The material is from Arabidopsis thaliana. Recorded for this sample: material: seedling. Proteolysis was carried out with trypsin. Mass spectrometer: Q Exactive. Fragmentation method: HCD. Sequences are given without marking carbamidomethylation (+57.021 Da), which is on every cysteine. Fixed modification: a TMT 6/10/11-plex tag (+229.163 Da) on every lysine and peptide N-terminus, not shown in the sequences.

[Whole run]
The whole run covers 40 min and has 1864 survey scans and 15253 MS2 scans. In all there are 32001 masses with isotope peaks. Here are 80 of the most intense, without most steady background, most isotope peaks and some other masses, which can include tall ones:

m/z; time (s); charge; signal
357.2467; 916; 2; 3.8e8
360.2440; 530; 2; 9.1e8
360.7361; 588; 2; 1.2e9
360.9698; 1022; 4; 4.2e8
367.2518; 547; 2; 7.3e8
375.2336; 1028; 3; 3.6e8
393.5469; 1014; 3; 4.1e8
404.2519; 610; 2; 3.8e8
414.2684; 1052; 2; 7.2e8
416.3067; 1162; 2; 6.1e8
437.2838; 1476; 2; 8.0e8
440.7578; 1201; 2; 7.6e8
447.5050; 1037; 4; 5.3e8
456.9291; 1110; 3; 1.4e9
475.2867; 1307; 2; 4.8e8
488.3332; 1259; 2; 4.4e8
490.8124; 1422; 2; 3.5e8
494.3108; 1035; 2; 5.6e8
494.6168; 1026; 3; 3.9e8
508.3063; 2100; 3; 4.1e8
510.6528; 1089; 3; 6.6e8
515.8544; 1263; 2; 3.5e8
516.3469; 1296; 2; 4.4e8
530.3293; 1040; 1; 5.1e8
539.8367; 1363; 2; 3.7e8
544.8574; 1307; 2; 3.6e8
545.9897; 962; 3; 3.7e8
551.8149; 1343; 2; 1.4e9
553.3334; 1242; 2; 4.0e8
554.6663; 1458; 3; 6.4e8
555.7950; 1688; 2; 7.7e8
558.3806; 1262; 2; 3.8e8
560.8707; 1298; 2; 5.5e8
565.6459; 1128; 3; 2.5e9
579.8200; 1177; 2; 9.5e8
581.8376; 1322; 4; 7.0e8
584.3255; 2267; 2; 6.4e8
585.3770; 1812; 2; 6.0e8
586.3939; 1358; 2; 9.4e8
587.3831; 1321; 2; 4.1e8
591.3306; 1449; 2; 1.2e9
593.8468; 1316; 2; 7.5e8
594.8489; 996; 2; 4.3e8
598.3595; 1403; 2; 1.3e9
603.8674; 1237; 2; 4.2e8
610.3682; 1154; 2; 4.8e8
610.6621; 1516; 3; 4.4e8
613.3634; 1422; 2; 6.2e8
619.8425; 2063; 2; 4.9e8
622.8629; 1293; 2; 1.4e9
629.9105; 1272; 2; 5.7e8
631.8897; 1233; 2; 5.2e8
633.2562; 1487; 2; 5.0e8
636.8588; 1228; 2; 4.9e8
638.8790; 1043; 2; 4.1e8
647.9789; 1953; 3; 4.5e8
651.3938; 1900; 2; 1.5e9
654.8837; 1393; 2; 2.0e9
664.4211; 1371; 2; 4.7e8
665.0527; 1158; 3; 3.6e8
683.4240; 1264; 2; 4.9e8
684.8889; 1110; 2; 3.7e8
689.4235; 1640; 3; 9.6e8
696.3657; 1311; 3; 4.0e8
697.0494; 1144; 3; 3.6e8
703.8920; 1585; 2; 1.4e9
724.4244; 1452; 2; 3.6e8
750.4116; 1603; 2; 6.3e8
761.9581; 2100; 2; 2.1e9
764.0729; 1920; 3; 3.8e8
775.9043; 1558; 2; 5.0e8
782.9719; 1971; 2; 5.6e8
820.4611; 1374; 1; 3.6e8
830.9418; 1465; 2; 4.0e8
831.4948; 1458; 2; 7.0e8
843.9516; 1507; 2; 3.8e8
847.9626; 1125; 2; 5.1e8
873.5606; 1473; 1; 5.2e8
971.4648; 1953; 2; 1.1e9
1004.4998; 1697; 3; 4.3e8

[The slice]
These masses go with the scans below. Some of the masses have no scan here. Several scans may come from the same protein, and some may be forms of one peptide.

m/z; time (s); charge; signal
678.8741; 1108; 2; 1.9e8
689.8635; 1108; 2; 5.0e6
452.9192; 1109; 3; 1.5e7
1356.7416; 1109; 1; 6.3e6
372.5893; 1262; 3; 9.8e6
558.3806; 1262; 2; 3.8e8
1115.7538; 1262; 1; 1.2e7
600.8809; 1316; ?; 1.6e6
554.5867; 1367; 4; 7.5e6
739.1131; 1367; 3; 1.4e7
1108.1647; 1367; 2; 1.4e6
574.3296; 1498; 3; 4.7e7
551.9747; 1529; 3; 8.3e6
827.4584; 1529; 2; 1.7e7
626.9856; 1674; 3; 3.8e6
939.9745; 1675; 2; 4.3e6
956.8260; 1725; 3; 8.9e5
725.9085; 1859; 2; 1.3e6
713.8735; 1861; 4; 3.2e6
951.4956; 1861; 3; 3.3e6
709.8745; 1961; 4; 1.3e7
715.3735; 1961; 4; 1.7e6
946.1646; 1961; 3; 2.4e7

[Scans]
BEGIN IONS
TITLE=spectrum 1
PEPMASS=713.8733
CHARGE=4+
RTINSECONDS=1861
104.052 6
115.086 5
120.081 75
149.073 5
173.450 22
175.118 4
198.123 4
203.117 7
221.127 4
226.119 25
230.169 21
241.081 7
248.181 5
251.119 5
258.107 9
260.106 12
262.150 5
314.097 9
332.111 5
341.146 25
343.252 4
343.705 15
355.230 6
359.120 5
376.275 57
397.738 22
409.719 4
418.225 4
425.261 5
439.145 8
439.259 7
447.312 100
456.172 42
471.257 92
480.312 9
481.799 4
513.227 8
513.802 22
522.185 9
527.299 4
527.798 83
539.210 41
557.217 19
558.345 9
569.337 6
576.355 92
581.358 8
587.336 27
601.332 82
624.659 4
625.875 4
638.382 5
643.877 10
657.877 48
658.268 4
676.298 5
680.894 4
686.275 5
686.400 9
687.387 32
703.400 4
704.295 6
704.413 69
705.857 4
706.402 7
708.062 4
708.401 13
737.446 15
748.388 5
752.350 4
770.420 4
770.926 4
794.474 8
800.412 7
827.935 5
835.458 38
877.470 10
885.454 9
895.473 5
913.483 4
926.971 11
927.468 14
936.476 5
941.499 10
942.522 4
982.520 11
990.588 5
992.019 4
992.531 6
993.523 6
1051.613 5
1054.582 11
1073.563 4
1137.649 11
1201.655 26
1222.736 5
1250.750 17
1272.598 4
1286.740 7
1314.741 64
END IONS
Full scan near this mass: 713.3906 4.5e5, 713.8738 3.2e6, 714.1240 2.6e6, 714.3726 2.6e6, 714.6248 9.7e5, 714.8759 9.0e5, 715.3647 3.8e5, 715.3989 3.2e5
Matched peaks:
376.275 → y1
447.312 → y2
576.355 → y3
704.413 → y4
835.458 → y5
418.225 → y5++
982.520 → y6
343.252 → b1
480.312 → b2
581.358 → b3
638.382 → b4
737.446 → b5
794.474 → b6
397.738 → b6++
941.499 → b7
471.257 → b7++
1054.582 → b8
527.798 → b8++
1201.655 → b9
601.332 → b9++
1314.741 → b10
657.877 → b10++
706.402 → b11++
770.420 → b12++
827.935 → b13++
885.454 → b14++
558.345 → y3-H2O
686.400 → y4-H2O
687.387 → y4-NH3
343.705 → y4-H2O++
409.719 → y5-NH3++
990.588 → b8-CH4SO
1250.750 → b10-CH4SO
926.971 → b15-H2O++
927.468 → b15-NH3++
1286.740 → a10
198.123 → internal PQ-CO
226.119 → internal PQ
258.107 → internal QE
260.106 → internal MQ
314.097 → internal DDT-H2O
332.111 → internal DDT
341.146 → internal PQD
359.120 → internal QDD
456.172 → internal PQDD
557.217 → internal PQDDT
104.052 → M immonium
120.081 → F immonium
230.169 → tag ion
770.926 → b12++ isotope
Candidates:
* LHTGVGM[Oxidation]IFLPQDDTFMQEAK	secure, 99%
Protein: Ferredoxin-dependent glutamate synthase 1, chloroplastic/mitochondrial (GLU1, Q9ZNZ7)

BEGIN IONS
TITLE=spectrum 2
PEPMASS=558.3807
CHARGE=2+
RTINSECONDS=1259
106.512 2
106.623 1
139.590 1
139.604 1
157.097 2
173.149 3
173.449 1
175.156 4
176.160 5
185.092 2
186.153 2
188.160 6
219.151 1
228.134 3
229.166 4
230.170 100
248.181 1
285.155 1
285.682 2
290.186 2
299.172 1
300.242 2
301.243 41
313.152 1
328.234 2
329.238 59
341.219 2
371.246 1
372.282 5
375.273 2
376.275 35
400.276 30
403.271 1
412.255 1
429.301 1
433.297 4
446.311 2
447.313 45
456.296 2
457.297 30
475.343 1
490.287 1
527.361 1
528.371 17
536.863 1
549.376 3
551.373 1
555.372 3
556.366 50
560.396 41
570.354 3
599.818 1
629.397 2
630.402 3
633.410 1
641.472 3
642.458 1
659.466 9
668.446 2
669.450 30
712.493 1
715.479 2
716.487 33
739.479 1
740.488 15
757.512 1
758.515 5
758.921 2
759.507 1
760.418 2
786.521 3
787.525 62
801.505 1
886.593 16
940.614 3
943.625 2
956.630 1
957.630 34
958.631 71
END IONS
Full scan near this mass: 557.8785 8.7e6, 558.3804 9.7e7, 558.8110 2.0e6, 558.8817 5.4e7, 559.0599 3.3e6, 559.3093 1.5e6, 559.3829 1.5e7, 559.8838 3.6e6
Matched peaks:
376.275 → y1
447.313 → y2
560.396 → y3
659.466 → y4
716.487 → y5
787.525 → y6
329.238 → b1
400.276 → b2
457.297 → b3
556.366 → b4
669.450 → b5
740.488 → b6
301.243 → a1
372.282 → a2
429.301 → a3
528.371 → a4
712.493 → a6
549.376 → p-H2O++
157.097 → internal GV
228.134 → internal AGV
341.219 → internal AGVI
230.170 → tag ion
Candidates:
* VAGVIAK	secure, 99%
Protein: Ferredoxin-dependent glutamate synthase 1, chloroplastic/mitochondrial (GLU1, Q9ZNZ7)

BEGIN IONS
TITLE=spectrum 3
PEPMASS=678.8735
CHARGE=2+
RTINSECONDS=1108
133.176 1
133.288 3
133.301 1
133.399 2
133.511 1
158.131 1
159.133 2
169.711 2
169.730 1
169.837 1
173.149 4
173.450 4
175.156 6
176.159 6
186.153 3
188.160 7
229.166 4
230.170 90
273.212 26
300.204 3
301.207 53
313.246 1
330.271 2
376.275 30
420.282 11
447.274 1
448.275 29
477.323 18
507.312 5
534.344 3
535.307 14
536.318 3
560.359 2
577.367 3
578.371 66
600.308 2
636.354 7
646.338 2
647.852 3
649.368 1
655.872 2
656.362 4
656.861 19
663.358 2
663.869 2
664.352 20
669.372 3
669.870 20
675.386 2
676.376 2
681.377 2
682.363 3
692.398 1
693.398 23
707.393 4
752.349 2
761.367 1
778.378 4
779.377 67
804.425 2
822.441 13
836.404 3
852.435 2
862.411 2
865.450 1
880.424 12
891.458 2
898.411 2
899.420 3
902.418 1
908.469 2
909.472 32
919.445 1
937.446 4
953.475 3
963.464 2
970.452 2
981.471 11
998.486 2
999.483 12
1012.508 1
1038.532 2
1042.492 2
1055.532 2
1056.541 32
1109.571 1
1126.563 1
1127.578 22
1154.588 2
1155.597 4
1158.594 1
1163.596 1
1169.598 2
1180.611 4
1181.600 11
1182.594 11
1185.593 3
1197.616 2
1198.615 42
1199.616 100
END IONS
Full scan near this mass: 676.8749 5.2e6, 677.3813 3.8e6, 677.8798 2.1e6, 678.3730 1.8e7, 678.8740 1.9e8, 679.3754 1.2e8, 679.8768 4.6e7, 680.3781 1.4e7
Matched peaks:
376.275 → y1
477.323 → y2
578.371 → y3
693.398 → y4
822.441 → y5
909.472 → y6
1056.541 → y7
301.207 → b1
448.275 → b2
535.307 → b3
664.352 → b4
779.377 → b5
880.424 → b6
981.471 → b7
560.359 → y3-H2O
675.386 → y4-H2O
676.376 → y4-NH3
804.425 → y5-H2O
891.458 → y6-H2O
1038.532 → y7-H2O
646.338 → b4-H2O
761.367 → b5-H2O
862.411 → b6-H2O
963.464 → b7-H2O
273.212 → a1
420.282 → a2
507.312 → a3
636.354 → a4
852.435 → a6
953.475 → a7
669.870 → p-H2O++
230.170 → tag ion
Candidates:
* AFSEDTTK	secure, 99%
Protein: Ferredoxin-dependent glutamate synthase 1, chloroplastic/mitochondrial (GLU1, Q9ZNZ7)

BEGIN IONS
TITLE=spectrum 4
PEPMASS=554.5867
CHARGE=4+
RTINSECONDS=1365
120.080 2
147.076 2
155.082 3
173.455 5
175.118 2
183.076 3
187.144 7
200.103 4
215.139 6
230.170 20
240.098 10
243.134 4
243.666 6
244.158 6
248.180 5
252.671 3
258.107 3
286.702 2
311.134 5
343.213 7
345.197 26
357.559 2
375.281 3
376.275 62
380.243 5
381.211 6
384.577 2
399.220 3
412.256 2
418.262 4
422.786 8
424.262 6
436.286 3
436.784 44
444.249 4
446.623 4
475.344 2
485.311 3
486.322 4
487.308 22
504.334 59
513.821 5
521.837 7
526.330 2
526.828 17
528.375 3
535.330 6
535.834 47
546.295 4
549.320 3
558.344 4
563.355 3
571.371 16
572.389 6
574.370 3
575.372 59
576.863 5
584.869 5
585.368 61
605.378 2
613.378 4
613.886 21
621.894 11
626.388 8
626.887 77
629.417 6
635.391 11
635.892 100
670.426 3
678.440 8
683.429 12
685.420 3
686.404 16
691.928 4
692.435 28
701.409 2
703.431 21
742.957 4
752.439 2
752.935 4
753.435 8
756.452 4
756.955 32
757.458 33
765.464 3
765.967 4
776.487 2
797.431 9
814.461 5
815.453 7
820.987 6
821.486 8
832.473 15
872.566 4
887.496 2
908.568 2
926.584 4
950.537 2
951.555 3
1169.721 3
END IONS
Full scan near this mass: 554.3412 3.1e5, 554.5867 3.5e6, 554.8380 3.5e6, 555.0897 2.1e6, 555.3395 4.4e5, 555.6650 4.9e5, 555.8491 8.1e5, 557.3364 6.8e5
Matched peaks:
376.275 → y1
504.334 → y2
252.671 → y2++
575.372 → y3
703.431 → y4
832.473 → y5
605.378 → y12+++
345.197 → b1
380.243 → b3++
872.566 → b4
436.784 → b4++
485.311 → b5++
535.834 → b6++
1169.721 → b7
585.368 → b7++
635.892 → b8++
692.435 → b9++
756.955 → b10++
820.987 → b11++
486.322 → y2-H2O
487.308 → y2-NH3
244.158 → y2-NH3++
558.344 → y3-NH3
685.420 → y4-H2O
686.404 → y4-NH3
814.461 → y5-H2O
815.453 → y5-NH3
526.828 → b6-H2O++
626.887 → b8-H2O++
683.429 → b9-H2O++
187.144 → internal TI-CO
200.103 → internal QA
215.139 → internal TI
240.098 → internal EQ-H2O
243.134 → internal IE
258.107 → internal EQ
528.375 → internal GKI
230.170 → tag ion
757.458 → b10++ isotope
821.486 → b11++ isotope
Candidates:
* N[Deamidated]GKIPTVTIEQAQK	secure, 99%
Protein: Ferredoxin-dependent glutamate synthase 1, chloroplastic/mitochondrial (GLU1, Q9ZNZ7)

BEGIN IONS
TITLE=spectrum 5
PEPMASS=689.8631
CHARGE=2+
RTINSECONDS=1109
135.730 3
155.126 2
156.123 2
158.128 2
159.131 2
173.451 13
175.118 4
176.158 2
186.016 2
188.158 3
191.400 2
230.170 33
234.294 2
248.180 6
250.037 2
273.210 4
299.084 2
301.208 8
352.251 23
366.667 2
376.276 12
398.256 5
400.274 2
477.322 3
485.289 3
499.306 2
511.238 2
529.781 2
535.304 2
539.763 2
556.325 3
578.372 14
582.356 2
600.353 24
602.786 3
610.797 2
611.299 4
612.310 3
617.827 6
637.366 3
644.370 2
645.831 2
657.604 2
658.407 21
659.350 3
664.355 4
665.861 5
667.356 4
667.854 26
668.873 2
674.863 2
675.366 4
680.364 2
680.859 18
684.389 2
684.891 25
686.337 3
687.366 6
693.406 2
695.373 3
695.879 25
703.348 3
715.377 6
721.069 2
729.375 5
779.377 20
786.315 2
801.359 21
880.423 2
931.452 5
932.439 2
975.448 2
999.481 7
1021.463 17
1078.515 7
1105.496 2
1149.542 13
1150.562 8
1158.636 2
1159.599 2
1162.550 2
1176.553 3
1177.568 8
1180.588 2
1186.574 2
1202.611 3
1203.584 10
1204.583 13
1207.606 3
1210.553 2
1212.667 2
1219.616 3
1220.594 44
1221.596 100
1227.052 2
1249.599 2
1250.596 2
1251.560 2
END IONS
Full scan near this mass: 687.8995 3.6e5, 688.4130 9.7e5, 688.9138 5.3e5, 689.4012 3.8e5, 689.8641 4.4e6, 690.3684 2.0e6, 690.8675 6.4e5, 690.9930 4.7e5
Matched peaks:
376.276 → y1
477.322 → y2
578.372 → y3
715.377 → y4
931.452 → y6
1078.515 → y7
539.763 → y7++
301.208 → b1
535.304 → b3
664.355 → b4
801.359 → b5
273.210 → a1
680.859 → p-H2O++
230.170 → tag ion
Candidates:
* AFSEDTTK + a sodium ion in place of a proton (+21.982 Da) (site open)	uncertain, 40%
Protein: Ferredoxin-dependent glutamate synthase 1, chloroplastic/mitochondrial (GLU1, Q9ZNZ7), if the peptide is right

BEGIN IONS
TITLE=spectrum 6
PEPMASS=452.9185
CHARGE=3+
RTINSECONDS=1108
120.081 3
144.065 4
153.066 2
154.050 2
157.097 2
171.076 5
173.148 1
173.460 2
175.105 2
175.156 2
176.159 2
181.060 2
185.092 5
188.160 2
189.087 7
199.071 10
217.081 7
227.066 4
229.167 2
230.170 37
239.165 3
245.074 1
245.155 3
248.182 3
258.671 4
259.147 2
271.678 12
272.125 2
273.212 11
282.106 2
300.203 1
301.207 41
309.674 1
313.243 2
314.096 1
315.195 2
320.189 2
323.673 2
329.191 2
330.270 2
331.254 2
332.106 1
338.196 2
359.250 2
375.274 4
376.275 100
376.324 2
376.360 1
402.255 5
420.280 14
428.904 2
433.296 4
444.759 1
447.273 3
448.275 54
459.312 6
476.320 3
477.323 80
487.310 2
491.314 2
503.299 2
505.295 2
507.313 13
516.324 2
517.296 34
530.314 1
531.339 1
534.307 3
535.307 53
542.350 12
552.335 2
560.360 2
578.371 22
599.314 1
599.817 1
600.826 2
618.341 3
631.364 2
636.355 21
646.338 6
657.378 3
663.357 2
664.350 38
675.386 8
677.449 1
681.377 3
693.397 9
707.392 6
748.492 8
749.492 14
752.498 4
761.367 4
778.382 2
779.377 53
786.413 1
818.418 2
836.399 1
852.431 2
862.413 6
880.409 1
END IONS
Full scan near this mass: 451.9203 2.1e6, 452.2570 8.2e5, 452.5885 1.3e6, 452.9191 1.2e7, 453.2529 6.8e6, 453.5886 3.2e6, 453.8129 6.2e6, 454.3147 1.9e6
Same neutral mass as scan 3, in a different charge state and at about the same time. Shared peaks include that scan's b2, b3, b4, b5, y1, y2, y3 and y4.
Matched peaks:
376.275 → y1
477.323 → y2
239.165 → y2++
578.371 → y3
693.397 → y4
301.207 → b1
448.275 → b2
535.307 → b3
664.350 → b4
779.377 → b5
359.250 → y1-NH3
459.312 → y2-H2O
560.360 → y3-H2O
675.386 → y4-H2O
338.196 → y4-H2O++
517.296 → b3-H2O
646.338 → b4-H2O
761.367 → b5-H2O
862.413 → b6-H2O
273.212 → a1
420.280 → a2
507.313 → a3
636.355 → a4
189.087 → internal SE-CO
199.071 → internal SE-H2O
217.081 → internal SE
227.066 → internal ED-H2O
245.074 → internal ED
314.096 → internal SED-H2O
332.106 → internal SED
120.081 → F immonium
230.170 → tag ion
Candidates:
* AFSEDTTK	secure, 99%
Protein: Ferredoxin-dependent glutamate synthase 1, chloroplastic/mitochondrial (GLU1, Q9ZNZ7)

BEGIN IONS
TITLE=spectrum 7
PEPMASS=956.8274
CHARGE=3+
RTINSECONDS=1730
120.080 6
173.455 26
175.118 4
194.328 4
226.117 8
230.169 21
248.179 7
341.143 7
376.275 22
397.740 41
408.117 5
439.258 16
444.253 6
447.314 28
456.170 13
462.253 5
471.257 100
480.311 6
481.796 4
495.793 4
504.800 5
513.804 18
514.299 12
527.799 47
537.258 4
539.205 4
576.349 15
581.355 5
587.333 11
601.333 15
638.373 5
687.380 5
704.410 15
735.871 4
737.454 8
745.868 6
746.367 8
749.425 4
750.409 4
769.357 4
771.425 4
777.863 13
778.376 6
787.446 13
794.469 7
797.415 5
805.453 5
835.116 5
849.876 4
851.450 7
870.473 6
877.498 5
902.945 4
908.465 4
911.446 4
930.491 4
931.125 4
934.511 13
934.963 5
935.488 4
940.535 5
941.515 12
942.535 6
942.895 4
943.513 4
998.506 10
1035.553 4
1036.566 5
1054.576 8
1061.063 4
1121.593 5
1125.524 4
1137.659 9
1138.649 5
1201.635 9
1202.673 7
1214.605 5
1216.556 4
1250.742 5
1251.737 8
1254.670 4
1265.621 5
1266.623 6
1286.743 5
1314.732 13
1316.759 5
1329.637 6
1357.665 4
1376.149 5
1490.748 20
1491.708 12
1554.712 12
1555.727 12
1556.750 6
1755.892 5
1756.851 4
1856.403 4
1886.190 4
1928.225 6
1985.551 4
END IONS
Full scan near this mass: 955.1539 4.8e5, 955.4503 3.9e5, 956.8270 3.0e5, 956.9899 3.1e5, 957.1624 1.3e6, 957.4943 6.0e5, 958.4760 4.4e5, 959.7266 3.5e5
Compared with scan 1, this peptide measures about 16.00 Da heavier. The peaks in common include scan 1's b8, b8++, b9++, b10, y1, y2, y3 and y4. Moved by the same mass: scan 1's y5 to 851.450, y6 to 998.506.
Matched peaks:
376.275 → y1
447.314 → y2
576.349 → y3
704.410 → y4
851.450 → y5
998.506 → y6
1214.605 → y8
1329.637 → y9
1554.712 → y11
777.863 → y11++
480.311 → b2
581.355 → b3
638.373 → b4
737.454 → b5
794.469 → b6
397.740 → b6++
941.515 → b7
471.257 → b7++
1054.576 → b8
527.799 → b8++
601.333 → b9++
1314.732 → b10
687.380 → y4-NH3
787.446 → y5-CH4SO
934.511 → y6-CH4SO
1265.621 → y9-CH4SO
745.868 → y11-CH4SO++
769.357 → y11-NH3++
462.253 → b7-H2O++
1036.566 → b8-H2O
1137.659 → b9-CH4SO
1250.742 → b10-CH4SO
1286.743 → a10
935.488 → p-CH4SO+++
226.117 → internal PQ
341.143 → internal PQD
456.170 → internal PQDD
120.080 → F immonium
230.169 → tag ion
746.367 → y11-CH4SO++ isotope
1266.623 → y9-CH4SO isotope
1555.727 → y11 isotope
Candidates:
* LHTGVGM[Oxidation]IFLPQDDTFM[Oxidation]QEAK	secure, 99%
Protein: Ferredoxin-dependent glutamate synthase 1, chloroplastic/mitochondrial (GLU1, Q9ZNZ7)

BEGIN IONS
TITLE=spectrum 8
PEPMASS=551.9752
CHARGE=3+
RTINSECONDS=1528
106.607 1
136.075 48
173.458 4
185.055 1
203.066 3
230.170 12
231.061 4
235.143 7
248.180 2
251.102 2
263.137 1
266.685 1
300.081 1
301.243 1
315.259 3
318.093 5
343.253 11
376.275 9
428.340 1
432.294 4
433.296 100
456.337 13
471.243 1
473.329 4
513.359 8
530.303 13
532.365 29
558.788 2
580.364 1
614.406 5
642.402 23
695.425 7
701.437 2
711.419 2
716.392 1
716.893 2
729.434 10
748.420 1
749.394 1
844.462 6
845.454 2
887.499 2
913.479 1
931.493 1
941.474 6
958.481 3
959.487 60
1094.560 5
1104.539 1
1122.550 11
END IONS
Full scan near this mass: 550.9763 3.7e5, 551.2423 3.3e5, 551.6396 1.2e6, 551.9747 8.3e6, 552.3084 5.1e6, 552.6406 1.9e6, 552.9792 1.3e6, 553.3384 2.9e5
Matched peaks:
376.275 → y1
433.296 → y2
532.365 → y3
266.685 → y3++
695.425 → y4
343.253 → b1
456.337 → b2
513.359 → b3
642.402 → b4
729.434 → b5
844.462 → b6
959.487 → b7
1122.550 → b8
711.419 → b5-H2O
941.474 → b7-H2O
1104.539 → b8-H2O
315.259 → a1
428.340 → a2
614.406 → a4
701.437 → a5
931.493 → a7
1094.560 → a8
185.055 → internal SN[Deamidated]-H2O
203.066 → internal SN[Deamidated]
231.061 → internal N[Deamidated]D
235.143 → internal YV-CO
263.137 → internal YV
300.081 → internal SN[Deamidated]D-H2O
318.093 → internal SN[Deamidated]D
136.075 → Y immonium
230.170 → tag ion
Candidates:
* LIGESN[Deamidated]DYVGK	secure, 99%
Protein: Ferredoxin-dependent glutamate synthase 1, chloroplastic/mitochondrial (GLU1, Q9ZNZ7)

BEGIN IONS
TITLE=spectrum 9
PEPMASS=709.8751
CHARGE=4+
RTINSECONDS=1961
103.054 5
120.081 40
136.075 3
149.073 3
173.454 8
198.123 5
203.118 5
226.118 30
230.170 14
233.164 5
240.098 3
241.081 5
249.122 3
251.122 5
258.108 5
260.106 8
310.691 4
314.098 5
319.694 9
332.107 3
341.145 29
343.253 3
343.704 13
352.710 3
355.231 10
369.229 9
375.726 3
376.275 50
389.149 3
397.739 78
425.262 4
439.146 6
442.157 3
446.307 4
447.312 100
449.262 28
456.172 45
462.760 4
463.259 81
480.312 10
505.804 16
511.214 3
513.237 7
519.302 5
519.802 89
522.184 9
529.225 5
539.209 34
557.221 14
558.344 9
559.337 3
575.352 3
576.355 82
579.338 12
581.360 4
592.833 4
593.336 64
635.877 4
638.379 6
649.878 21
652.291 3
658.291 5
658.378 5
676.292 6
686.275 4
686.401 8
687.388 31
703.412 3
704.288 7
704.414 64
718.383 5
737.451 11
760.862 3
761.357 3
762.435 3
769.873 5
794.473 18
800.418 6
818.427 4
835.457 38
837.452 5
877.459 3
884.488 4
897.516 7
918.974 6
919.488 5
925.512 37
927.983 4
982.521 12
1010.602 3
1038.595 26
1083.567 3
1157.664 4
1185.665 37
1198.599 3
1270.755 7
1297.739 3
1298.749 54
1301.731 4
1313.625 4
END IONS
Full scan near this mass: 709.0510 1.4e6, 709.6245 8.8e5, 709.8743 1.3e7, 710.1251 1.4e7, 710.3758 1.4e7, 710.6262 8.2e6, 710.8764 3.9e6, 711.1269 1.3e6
Against scan 1, the neutral mass is about 15.99 Da lighter. Shared peaks include scan 1's b6, b6++, y1, y2, y3, y4, y5 and y6. Shifted by that mass, divided by the ion's charge: scan 1's b7 to 925.512, b7++ to 463.259, b8 to 1038.595, b8++ to 519.802, b9 to 1185.665.
Matched peaks:
376.275 → y1
447.312 → y2
576.355 → y3
704.414 → y4
352.710 → y4++
835.457 → y5
982.521 → y6
1083.567 → y7
1198.599 → y8
1313.625 → y9
769.873 → y11++
343.253 → b1
480.312 → b2
581.360 → b3
638.379 → b4
319.694 → b4++
737.451 → b5
369.229 → b5++
794.473 → b6
397.739 → b6++
925.512 → b7
463.259 → b7++
1038.595 → b8
519.802 → b8++
1185.665 → b9
593.336 → b9++
1298.749 → b10
649.878 → b10++
762.435 → b12++
877.459 → b14++
927.983 → b15++
558.344 → y3-H2O
686.401 → y4-H2O
687.388 → y4-NH3
343.704 → y4-H2O++
818.427 → y5-NH3
760.862 → y11-H2O++
761.357 → y11-NH3++
310.691 → b4-H2O++
918.974 → b15-H2O++
897.516 → a7
1010.602 → a8
1157.664 → a9
1270.755 → a10
198.123 → internal PQ-CO
226.118 → internal PQ
240.098 → internal QE-H2O
249.122 → internal TF
258.108 → internal QE
260.106 → internal MQ
314.098 → internal DDT-H2O
332.107 → internal DDT
341.145 → internal PQD
389.149 → internal MQE
456.172 → internal PQDD
557.221 → internal PQDDT
704.288 → internal PQDDTF
120.081 → F immonium
230.170 → tag ion
Candidates:
* LHTGVGMIFLPQDDTFMQEAK	secure, 99%
Protein: Ferredoxin-dependent glutamate synthase 1, chloroplastic/mitochondrial (GLU1, Q9ZNZ7)

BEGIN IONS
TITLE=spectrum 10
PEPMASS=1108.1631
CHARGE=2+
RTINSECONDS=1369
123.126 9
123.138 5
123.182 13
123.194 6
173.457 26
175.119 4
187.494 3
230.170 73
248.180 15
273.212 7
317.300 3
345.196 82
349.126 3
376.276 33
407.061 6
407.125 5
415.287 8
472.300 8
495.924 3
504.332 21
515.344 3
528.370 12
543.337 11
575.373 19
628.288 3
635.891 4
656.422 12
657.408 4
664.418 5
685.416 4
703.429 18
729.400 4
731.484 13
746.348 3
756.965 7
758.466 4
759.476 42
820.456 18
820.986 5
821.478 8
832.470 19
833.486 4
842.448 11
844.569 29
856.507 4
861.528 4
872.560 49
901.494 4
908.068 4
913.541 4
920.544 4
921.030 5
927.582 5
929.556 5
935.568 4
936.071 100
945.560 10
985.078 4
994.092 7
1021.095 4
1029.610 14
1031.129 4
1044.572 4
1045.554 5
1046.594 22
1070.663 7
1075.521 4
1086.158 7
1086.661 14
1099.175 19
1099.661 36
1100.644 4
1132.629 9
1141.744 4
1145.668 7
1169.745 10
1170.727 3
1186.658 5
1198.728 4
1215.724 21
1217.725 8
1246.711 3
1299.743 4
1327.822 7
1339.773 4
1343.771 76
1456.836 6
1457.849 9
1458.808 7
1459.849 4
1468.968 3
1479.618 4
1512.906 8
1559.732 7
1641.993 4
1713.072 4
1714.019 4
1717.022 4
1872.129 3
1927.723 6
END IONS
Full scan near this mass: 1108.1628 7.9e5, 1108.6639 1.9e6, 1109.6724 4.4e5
The same neutral mass as scan 4, in a different charge state and at about the same time. Shared peaks include scan 4's b8++, b10++, b11++, y1, y2, y3, y4 and y5.
Matched peaks:
376.276 → y1
504.332 → y2
575.373 → y3
703.429 → y4
832.470 → y5
945.560 → y6
1046.594 → y7
1145.668 → y8
1246.711 → y9
1343.771 → y10
1456.836 → y11
936.071 → y13++
345.196 → b1
759.476 → b3
872.560 → b4
1070.663 → b6
1169.745 → b7
635.891 → b8++
1512.906 → b10
756.965 → b10++
820.986 → b11++
856.507 → b12++
920.544 → b13++
685.416 → y4-H2O
731.484 → a3
844.569 → a4
1099.175 → p-H2O++
1099.661 → p-NH3++
415.287 → internal GK
528.370 → internal GKI
230.170 → tag ion
1457.849 → y11 isotope
Candidates:
* N[Deamidated]GKIPTVTIEQAQK	secure, 99%
Protein: Ferredoxin-dependent glutamate synthase 1, chloroplastic/mitochondrial (GLU1, Q9ZNZ7)

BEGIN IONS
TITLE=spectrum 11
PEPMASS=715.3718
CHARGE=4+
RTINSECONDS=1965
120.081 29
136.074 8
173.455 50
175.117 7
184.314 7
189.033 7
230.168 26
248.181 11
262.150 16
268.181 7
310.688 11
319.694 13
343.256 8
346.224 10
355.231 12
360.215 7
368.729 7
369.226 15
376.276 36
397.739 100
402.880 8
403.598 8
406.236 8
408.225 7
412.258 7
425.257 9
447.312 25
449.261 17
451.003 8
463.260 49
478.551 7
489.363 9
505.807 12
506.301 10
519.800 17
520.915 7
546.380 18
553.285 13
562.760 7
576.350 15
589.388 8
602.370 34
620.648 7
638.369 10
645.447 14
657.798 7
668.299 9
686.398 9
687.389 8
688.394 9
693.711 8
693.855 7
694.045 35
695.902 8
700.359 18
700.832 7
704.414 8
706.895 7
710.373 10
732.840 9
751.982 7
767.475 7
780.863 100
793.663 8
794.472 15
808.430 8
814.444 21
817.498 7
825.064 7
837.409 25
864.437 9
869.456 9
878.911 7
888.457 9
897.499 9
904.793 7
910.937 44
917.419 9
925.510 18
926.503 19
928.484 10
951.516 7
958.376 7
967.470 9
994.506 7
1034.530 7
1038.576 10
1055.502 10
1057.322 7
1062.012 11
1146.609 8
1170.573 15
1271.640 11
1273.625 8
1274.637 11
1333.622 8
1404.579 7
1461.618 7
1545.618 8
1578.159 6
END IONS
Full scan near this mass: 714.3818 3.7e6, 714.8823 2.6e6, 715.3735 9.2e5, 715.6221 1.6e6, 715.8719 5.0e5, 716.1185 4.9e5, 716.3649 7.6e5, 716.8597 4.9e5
Against scan 9, this peptide measures about 21.99 Da heavier. Recurring here: that scan's b7, b7++, b8, b8++, y1, y2, y3 and y4. Shifted by that mass, divided by the ion's charge: scan 9's b14++ to 888.457, y11++ to 780.863.
Matched peaks:
376.276 → y1
447.312 → y2
576.350 → y3
704.414 → y4
668.299 → y9++
780.863 → y11++
837.409 → y12++
910.937 → y13++
967.470 → y14++
343.256 → b1
319.694 → b4++
369.226 → b5++
794.472 → b6
397.739 → b6++
925.510 → b7
463.260 → b7++
1038.576 → b8
519.800 → b8++
888.457 → b14++
686.398 → y4-H2O
687.389 → y4-NH3
310.688 → b4-H2O++
120.081 → F immonium
230.168 → tag ion
Candidates:
* LHTGVGMIFLPQDDTFMQEAK and a sodium ion in place of a proton (+21.982 Da), position not fixed by the fragments	probable, 90%
Protein: Ferredoxin-dependent glutamate synthase 1, chloroplastic/mitochondrial (GLU1, Q9ZNZ7)

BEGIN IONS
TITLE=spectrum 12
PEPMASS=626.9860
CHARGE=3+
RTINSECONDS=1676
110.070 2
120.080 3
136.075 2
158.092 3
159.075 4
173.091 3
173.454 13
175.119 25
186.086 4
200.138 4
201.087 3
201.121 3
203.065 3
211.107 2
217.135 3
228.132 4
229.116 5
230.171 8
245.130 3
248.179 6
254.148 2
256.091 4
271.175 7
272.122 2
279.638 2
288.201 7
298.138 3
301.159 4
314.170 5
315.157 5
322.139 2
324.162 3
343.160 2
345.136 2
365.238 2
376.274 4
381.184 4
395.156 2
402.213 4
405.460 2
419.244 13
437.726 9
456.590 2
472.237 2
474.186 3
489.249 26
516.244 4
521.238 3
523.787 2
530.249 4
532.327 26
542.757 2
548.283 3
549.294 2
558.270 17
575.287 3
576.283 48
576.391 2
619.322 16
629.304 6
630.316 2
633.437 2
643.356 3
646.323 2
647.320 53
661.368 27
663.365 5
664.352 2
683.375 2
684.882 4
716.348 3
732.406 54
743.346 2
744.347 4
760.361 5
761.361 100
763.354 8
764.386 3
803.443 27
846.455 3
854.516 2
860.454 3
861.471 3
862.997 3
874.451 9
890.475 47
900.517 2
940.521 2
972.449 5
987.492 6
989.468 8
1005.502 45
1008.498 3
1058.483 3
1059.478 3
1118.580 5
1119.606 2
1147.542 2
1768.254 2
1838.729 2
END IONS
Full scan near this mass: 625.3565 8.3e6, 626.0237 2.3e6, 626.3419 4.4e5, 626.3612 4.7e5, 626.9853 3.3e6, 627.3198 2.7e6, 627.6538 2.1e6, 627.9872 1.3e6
Matched peaks:
175.119 → y1
288.201 → y2
419.244 → y3
532.327 → y4
661.368 → y5
732.406 → y6
803.443 → y7
890.475 → y8
1005.502 → y9
1118.580 → y10
489.249 → b3
576.283 → b4
647.320 → b5
761.361 → b6
874.451 → b7
989.468 → b8
1147.542 → b10
158.092 → y1-NH3
271.175 → y2-NH3
402.213 → y3-NH3
643.356 → y5-H2O
987.492 → y9-H2O
558.270 → b4-H2O
629.304 → b5-H2O
743.346 → b6-H2O
972.449 → b8-NH3
1059.478 → b9-NH3
548.283 → a4
619.322 → a5
846.455 → a7
159.075 → internal SA
173.091 → internal AE-CO
186.086 → internal AN
200.138 → internal NL-CO
201.087 → internal AE
201.121 → internal LD-CO
203.065 → internal SD
217.135 → internal IM-CO
228.132 → internal NL
229.116 → internal LD
245.130 → internal IM
272.122 → internal AAE
314.170 → internal AEI
343.160 → internal NLD
230.171 → tag ion
Candidates:
* GSDSANLDSAAEIMIR	secure, 99%
Protein: Ferredoxin-dependent glutamate synthase 1, chloroplastic/mitochondrial (GLU1, Q9ZNZ7)

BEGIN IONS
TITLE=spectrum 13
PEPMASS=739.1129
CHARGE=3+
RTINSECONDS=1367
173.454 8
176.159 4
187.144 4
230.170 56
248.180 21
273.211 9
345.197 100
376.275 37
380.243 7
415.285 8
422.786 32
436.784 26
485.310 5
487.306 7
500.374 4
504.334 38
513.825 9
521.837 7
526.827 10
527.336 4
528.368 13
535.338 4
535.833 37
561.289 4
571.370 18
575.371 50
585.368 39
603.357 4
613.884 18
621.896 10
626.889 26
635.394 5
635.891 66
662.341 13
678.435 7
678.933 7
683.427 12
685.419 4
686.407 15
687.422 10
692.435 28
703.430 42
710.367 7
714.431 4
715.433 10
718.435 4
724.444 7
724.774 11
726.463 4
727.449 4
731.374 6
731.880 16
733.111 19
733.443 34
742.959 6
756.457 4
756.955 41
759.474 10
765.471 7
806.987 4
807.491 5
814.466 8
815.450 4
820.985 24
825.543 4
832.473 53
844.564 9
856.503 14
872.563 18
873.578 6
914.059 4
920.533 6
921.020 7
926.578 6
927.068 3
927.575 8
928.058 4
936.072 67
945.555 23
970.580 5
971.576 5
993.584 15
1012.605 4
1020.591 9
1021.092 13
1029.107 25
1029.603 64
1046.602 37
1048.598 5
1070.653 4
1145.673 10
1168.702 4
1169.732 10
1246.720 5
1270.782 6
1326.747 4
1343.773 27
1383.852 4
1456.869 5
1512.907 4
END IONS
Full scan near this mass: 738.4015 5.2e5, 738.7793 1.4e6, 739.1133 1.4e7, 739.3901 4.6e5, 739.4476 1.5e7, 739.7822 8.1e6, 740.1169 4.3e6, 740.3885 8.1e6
Same neutral mass as scan 4, in a different charge state and at about the same time. Shared peaks include that scan's b9++, b10++, b11++, y1, y2, y3, y4 and y5.
Matched peaks:
376.275 → y1
504.334 → y2
575.371 → y3
703.430 → y4
832.473 → y5
945.555 → y6
1046.602 → y7
1145.673 → y8
1246.720 → y9
1343.773 → y10
1456.869 → y11
936.072 → y13++
345.197 → b1
759.474 → b3
380.243 → b3++
872.563 → b4
436.784 → b4++
485.310 → b5++
1070.653 → b6
535.833 → b6++
1169.732 → b7
585.368 → b7++
1270.782 → b8
635.891 → b8++
1383.852 → b9
692.435 → b9++
1512.907 → b10
756.955 → b10++
820.985 → b11++
856.503 → b12++
920.533 → b13++
487.306 → y2-NH3
685.419 → y4-H2O
686.407 → y4-NH3
814.466 → y5-H2O
815.450 → y5-NH3
1326.747 → y10-NH3
927.068 → y13-H2O++
526.827 → b6-H2O++
626.889 → b8-H2O++
683.427 → b9-H2O++
844.564 → a4
733.111 → p-H2O+++
733.443 → p-NH3+++
415.285 → internal GK
528.368 → internal GKI
230.170 → tag ion
927.575 → y13-H2O++ isotope
Candidates:
* N[Deamidated]GKIPTVTIEQAQK	secure, 99%
Protein: Ferredoxin-dependent glutamate synthase 1, chloroplastic/mitochondrial (GLU1, Q9ZNZ7)

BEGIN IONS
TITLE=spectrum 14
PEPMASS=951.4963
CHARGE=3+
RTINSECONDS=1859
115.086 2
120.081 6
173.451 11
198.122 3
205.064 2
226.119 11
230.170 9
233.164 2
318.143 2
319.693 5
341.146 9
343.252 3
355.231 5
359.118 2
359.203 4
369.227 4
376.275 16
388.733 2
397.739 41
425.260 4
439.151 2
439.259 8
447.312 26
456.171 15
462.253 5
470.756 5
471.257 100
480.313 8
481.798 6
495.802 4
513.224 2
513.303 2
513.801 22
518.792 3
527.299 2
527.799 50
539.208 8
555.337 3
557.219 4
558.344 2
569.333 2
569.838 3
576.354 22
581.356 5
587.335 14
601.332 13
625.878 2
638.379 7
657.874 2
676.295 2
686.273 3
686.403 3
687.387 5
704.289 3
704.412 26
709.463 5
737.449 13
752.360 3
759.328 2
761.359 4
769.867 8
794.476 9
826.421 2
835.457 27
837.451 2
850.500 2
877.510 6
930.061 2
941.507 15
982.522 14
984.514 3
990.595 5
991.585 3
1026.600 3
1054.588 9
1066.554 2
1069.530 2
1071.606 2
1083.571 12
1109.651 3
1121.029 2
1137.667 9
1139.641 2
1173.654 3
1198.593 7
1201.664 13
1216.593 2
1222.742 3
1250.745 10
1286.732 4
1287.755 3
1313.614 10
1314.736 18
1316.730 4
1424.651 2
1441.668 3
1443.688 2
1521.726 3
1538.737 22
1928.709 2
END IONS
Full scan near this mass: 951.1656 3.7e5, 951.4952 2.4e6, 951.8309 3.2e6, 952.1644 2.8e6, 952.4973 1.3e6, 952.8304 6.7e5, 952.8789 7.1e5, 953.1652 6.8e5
Same neutral mass as scan 1, in a different charge state and at about the same time. Shared peaks include that scan's b10, b10++, y1, y2, y3, y4, y5 and y6.
Matched peaks:
376.275 → y1
447.312 → y2
576.354 → y3
704.412 → y4
835.457 → y5
982.522 → y6
1083.571 → y7
1198.593 → y8
1313.614 → y9
1441.668 → y10
1538.737 → y11
769.867 → y11++
826.421 → y12++
343.252 → b1
480.313 → b2
581.356 → b3
638.379 → b4
319.693 → b4++
737.449 → b5
369.227 → b5++
794.476 → b6
397.739 → b6++
941.507 → b7
471.257 → b7++
1054.588 → b8
527.799 → b8++
1201.664 → b9
601.332 → b9++
1314.736 → b10
657.874 → b10++
558.344 → y3-H2O
686.403 → y4-H2O
687.387 → y4-NH3
1066.554 → y7-NH3
1424.651 → y10-NH3
1521.726 → y11-NH3
761.359 → y11-NH3++
388.733 → b6-H2O++
877.510 → b7-CH4SO
462.253 → b7-H2O++
990.595 → b8-CH4SO
518.792 → b8-H2O++
1137.667 → b9-CH4SO
1250.745 → b10-CH4SO
1026.600 → a8
198.122 → internal PQ-CO
205.064 → internal GM[Oxidation]
226.119 → internal PQ
341.146 → internal PQD
359.118 → internal QDD
456.171 → internal PQDD
557.219 → internal PQDDT
704.289 → internal PQDDTF
120.081 → F immonium
230.170 → tag ion
Candidates:
* LHTGVGM[Oxidation]IFLPQDDTFMQEAK	secure, 99%
Protein: Ferredoxin-dependent glutamate synthase 1, chloroplastic/mitochondrial (GLU1, Q9ZNZ7)

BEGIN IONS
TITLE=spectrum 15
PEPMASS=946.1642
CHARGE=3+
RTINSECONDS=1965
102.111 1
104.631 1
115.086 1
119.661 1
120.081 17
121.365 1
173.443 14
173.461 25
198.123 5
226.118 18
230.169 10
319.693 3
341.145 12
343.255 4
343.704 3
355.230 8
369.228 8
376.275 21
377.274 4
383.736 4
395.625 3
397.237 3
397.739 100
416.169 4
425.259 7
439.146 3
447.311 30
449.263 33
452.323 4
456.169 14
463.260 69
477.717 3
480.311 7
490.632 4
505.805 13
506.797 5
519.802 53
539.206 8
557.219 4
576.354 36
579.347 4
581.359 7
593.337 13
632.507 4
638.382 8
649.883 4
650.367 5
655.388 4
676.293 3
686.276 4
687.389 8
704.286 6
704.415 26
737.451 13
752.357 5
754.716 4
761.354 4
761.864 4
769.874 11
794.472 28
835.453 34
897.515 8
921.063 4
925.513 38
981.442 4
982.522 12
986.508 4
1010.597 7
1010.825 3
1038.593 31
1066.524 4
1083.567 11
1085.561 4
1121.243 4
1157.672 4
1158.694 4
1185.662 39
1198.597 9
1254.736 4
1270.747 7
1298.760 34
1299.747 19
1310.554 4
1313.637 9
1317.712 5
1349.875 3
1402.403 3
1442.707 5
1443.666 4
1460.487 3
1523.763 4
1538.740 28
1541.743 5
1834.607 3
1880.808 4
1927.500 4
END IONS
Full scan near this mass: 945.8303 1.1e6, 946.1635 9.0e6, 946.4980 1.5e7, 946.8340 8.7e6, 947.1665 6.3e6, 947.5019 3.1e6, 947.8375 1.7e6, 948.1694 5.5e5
Same neutral mass as scan 9, in a different charge state and at about the same time. Recurring here: scan 9's y3, y4, y5, y6, y7, y8, y9 and y11++.
Matched peaks:
376.275 → y1
447.311 → y2
576.354 → y3
704.415 → y4
835.453 → y5
982.522 → y6
1083.567 → y7
1198.597 → y8
1313.637 → y9
1538.740 → y11
769.874 → y11++
343.255 → b1
480.311 → b2
581.359 → b3
638.382 → b4
319.693 → b4++
737.451 → b5
369.228 → b5++
794.472 → b6
397.739 → b6++
925.513 → b7
463.260 → b7++
1038.593 → b8
519.802 → b8++
1185.662 → b9
593.337 → b9++
1298.760 → b10
649.883 → b10++
687.389 → y4-NH3
343.704 → y4-H2O++
761.354 → y11-NH3++
452.323 → a2
897.515 → a7
1010.597 → a8
1157.672 → a9
1270.747 → a10
198.123 → internal PQ-CO
226.118 → internal PQ
341.145 → internal PQD
456.169 → internal PQDD
557.219 → internal PQDDT
704.286 → internal PQDDTF
120.081 → F immonium
230.169 → tag ion
Candidates:
* LHTGVGMIFLPQDDTFMQEAK	secure, 99%
Protein: Ferredoxin-dependent glutamate synthase 1, chloroplastic/mitochondrial (GLU1, Q9ZNZ7)

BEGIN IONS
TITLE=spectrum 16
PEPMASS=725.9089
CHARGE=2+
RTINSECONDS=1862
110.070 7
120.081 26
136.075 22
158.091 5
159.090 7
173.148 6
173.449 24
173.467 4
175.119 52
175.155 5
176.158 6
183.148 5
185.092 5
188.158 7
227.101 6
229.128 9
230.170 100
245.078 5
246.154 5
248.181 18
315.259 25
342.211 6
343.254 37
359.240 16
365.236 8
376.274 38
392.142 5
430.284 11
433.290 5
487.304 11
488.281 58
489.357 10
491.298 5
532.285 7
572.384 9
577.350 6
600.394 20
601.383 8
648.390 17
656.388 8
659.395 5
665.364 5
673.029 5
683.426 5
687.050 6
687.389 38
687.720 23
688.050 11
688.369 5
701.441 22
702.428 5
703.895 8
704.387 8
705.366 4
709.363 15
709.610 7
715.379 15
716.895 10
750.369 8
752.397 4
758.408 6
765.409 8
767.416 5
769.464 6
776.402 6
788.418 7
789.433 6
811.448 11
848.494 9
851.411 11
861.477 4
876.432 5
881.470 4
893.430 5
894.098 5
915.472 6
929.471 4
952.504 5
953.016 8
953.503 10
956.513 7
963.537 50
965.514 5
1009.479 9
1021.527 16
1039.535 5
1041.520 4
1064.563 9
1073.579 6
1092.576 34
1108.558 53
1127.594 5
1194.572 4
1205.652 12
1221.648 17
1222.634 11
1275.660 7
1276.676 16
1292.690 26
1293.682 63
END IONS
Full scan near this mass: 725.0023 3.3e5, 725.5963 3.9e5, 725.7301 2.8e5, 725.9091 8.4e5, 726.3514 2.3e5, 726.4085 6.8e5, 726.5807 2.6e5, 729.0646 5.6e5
Matched peaks:
175.119 → y1
246.154 → y2
359.240 → y3
488.281 → y4
750.369 → y6
851.411 → y7
1021.527 → y9
1108.558 → y10
343.254 → b1
430.284 → b2
487.304 → b3
600.394 → b4
701.441 → b5
848.494 → b6
963.537 → b7
1092.576 → b8
1205.652 → b9
1276.676 → b10
158.091 → y1-NH3
229.128 → y2-NH3
342.211 → y3-NH3
683.426 → b5-H2O
315.259 → a1
716.895 → p-H2O++
392.142 → internal FDE
120.081 → F immonium
230.170 → tag ion
Candidates:
* ISGLTFDELAR	secure, 99%
Protein: Ferredoxin-dependent glutamate synthase 1, chloroplastic/mitochondrial (GLU1, Q9ZNZ7)

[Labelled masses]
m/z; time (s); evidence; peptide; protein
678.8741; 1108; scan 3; AFSEDTTK; GLU1
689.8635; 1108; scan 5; AFSEDTTK plus a sodium ion in place of a proton (+21.982 Da), site not determined (only a guess); GLU1, if the peptide is right
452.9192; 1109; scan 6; AFSEDTTK; GLU1
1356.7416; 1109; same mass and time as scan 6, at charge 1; AFSEDTTK; GLU1
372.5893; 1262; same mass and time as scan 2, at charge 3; VAGVIAK; GLU1
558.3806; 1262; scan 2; VAGVIAK; GLU1
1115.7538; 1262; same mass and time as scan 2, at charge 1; VAGVIAK; GLU1
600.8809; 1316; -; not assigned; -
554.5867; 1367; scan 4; N[Deamidated]GKIPTVTIEQAQK; GLU1
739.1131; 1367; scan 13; N[Deamidated]GKIPTVTIEQAQK; GLU1
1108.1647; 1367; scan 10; N[Deamidated]GKIPTVTIEQAQK; GLU1
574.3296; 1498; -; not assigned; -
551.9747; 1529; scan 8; LIGESN[Deamidated]DYVGK; GLU1
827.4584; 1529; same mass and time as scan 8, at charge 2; LIGESN[Deamidated]DYVGK; GLU1
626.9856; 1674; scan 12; GSDSANLDSAAEIMIR; GLU1
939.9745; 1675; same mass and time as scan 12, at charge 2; GSDSANLDSAAEIMIR; GLU1
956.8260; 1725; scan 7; LHTGVGM[Oxidation]IFLPQDDTFM[Oxidation]QEAK; GLU1
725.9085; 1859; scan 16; ISGLTFDELAR; GLU1
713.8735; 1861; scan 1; LHTGVGM[Oxidation]IFLPQDDTFMQEAK; GLU1
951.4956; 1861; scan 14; LHTGVGM[Oxidation]IFLPQDDTFMQEAK; GLU1
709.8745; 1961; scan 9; LHTGVGMIFLPQDDTFMQEAK; GLU1
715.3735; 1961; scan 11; LHTGVGMIFLPQDDTFMQEAK + a sodium ion in place of a proton (+21.982 Da) (site open); GLU1
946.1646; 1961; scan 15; LHTGVGMIFLPQDDTFMQEAK; GLU1

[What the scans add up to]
- Scans 1, 2, 3, 4, 6, 7, 8, 9, 10, 11, 12, 13, 14, 15 and 16: 7 peptides of Ferredoxin-dependent glutamate synthase 1, chloroplastic/mitochondrial (GLU1, Q9ZNZ7). These scans cover residues 175-195, 377-392, 798-811, 863-873, 882-889, 1384-1390 and 1425-1435 of its 1622 residues. Scan 5 may belong here too.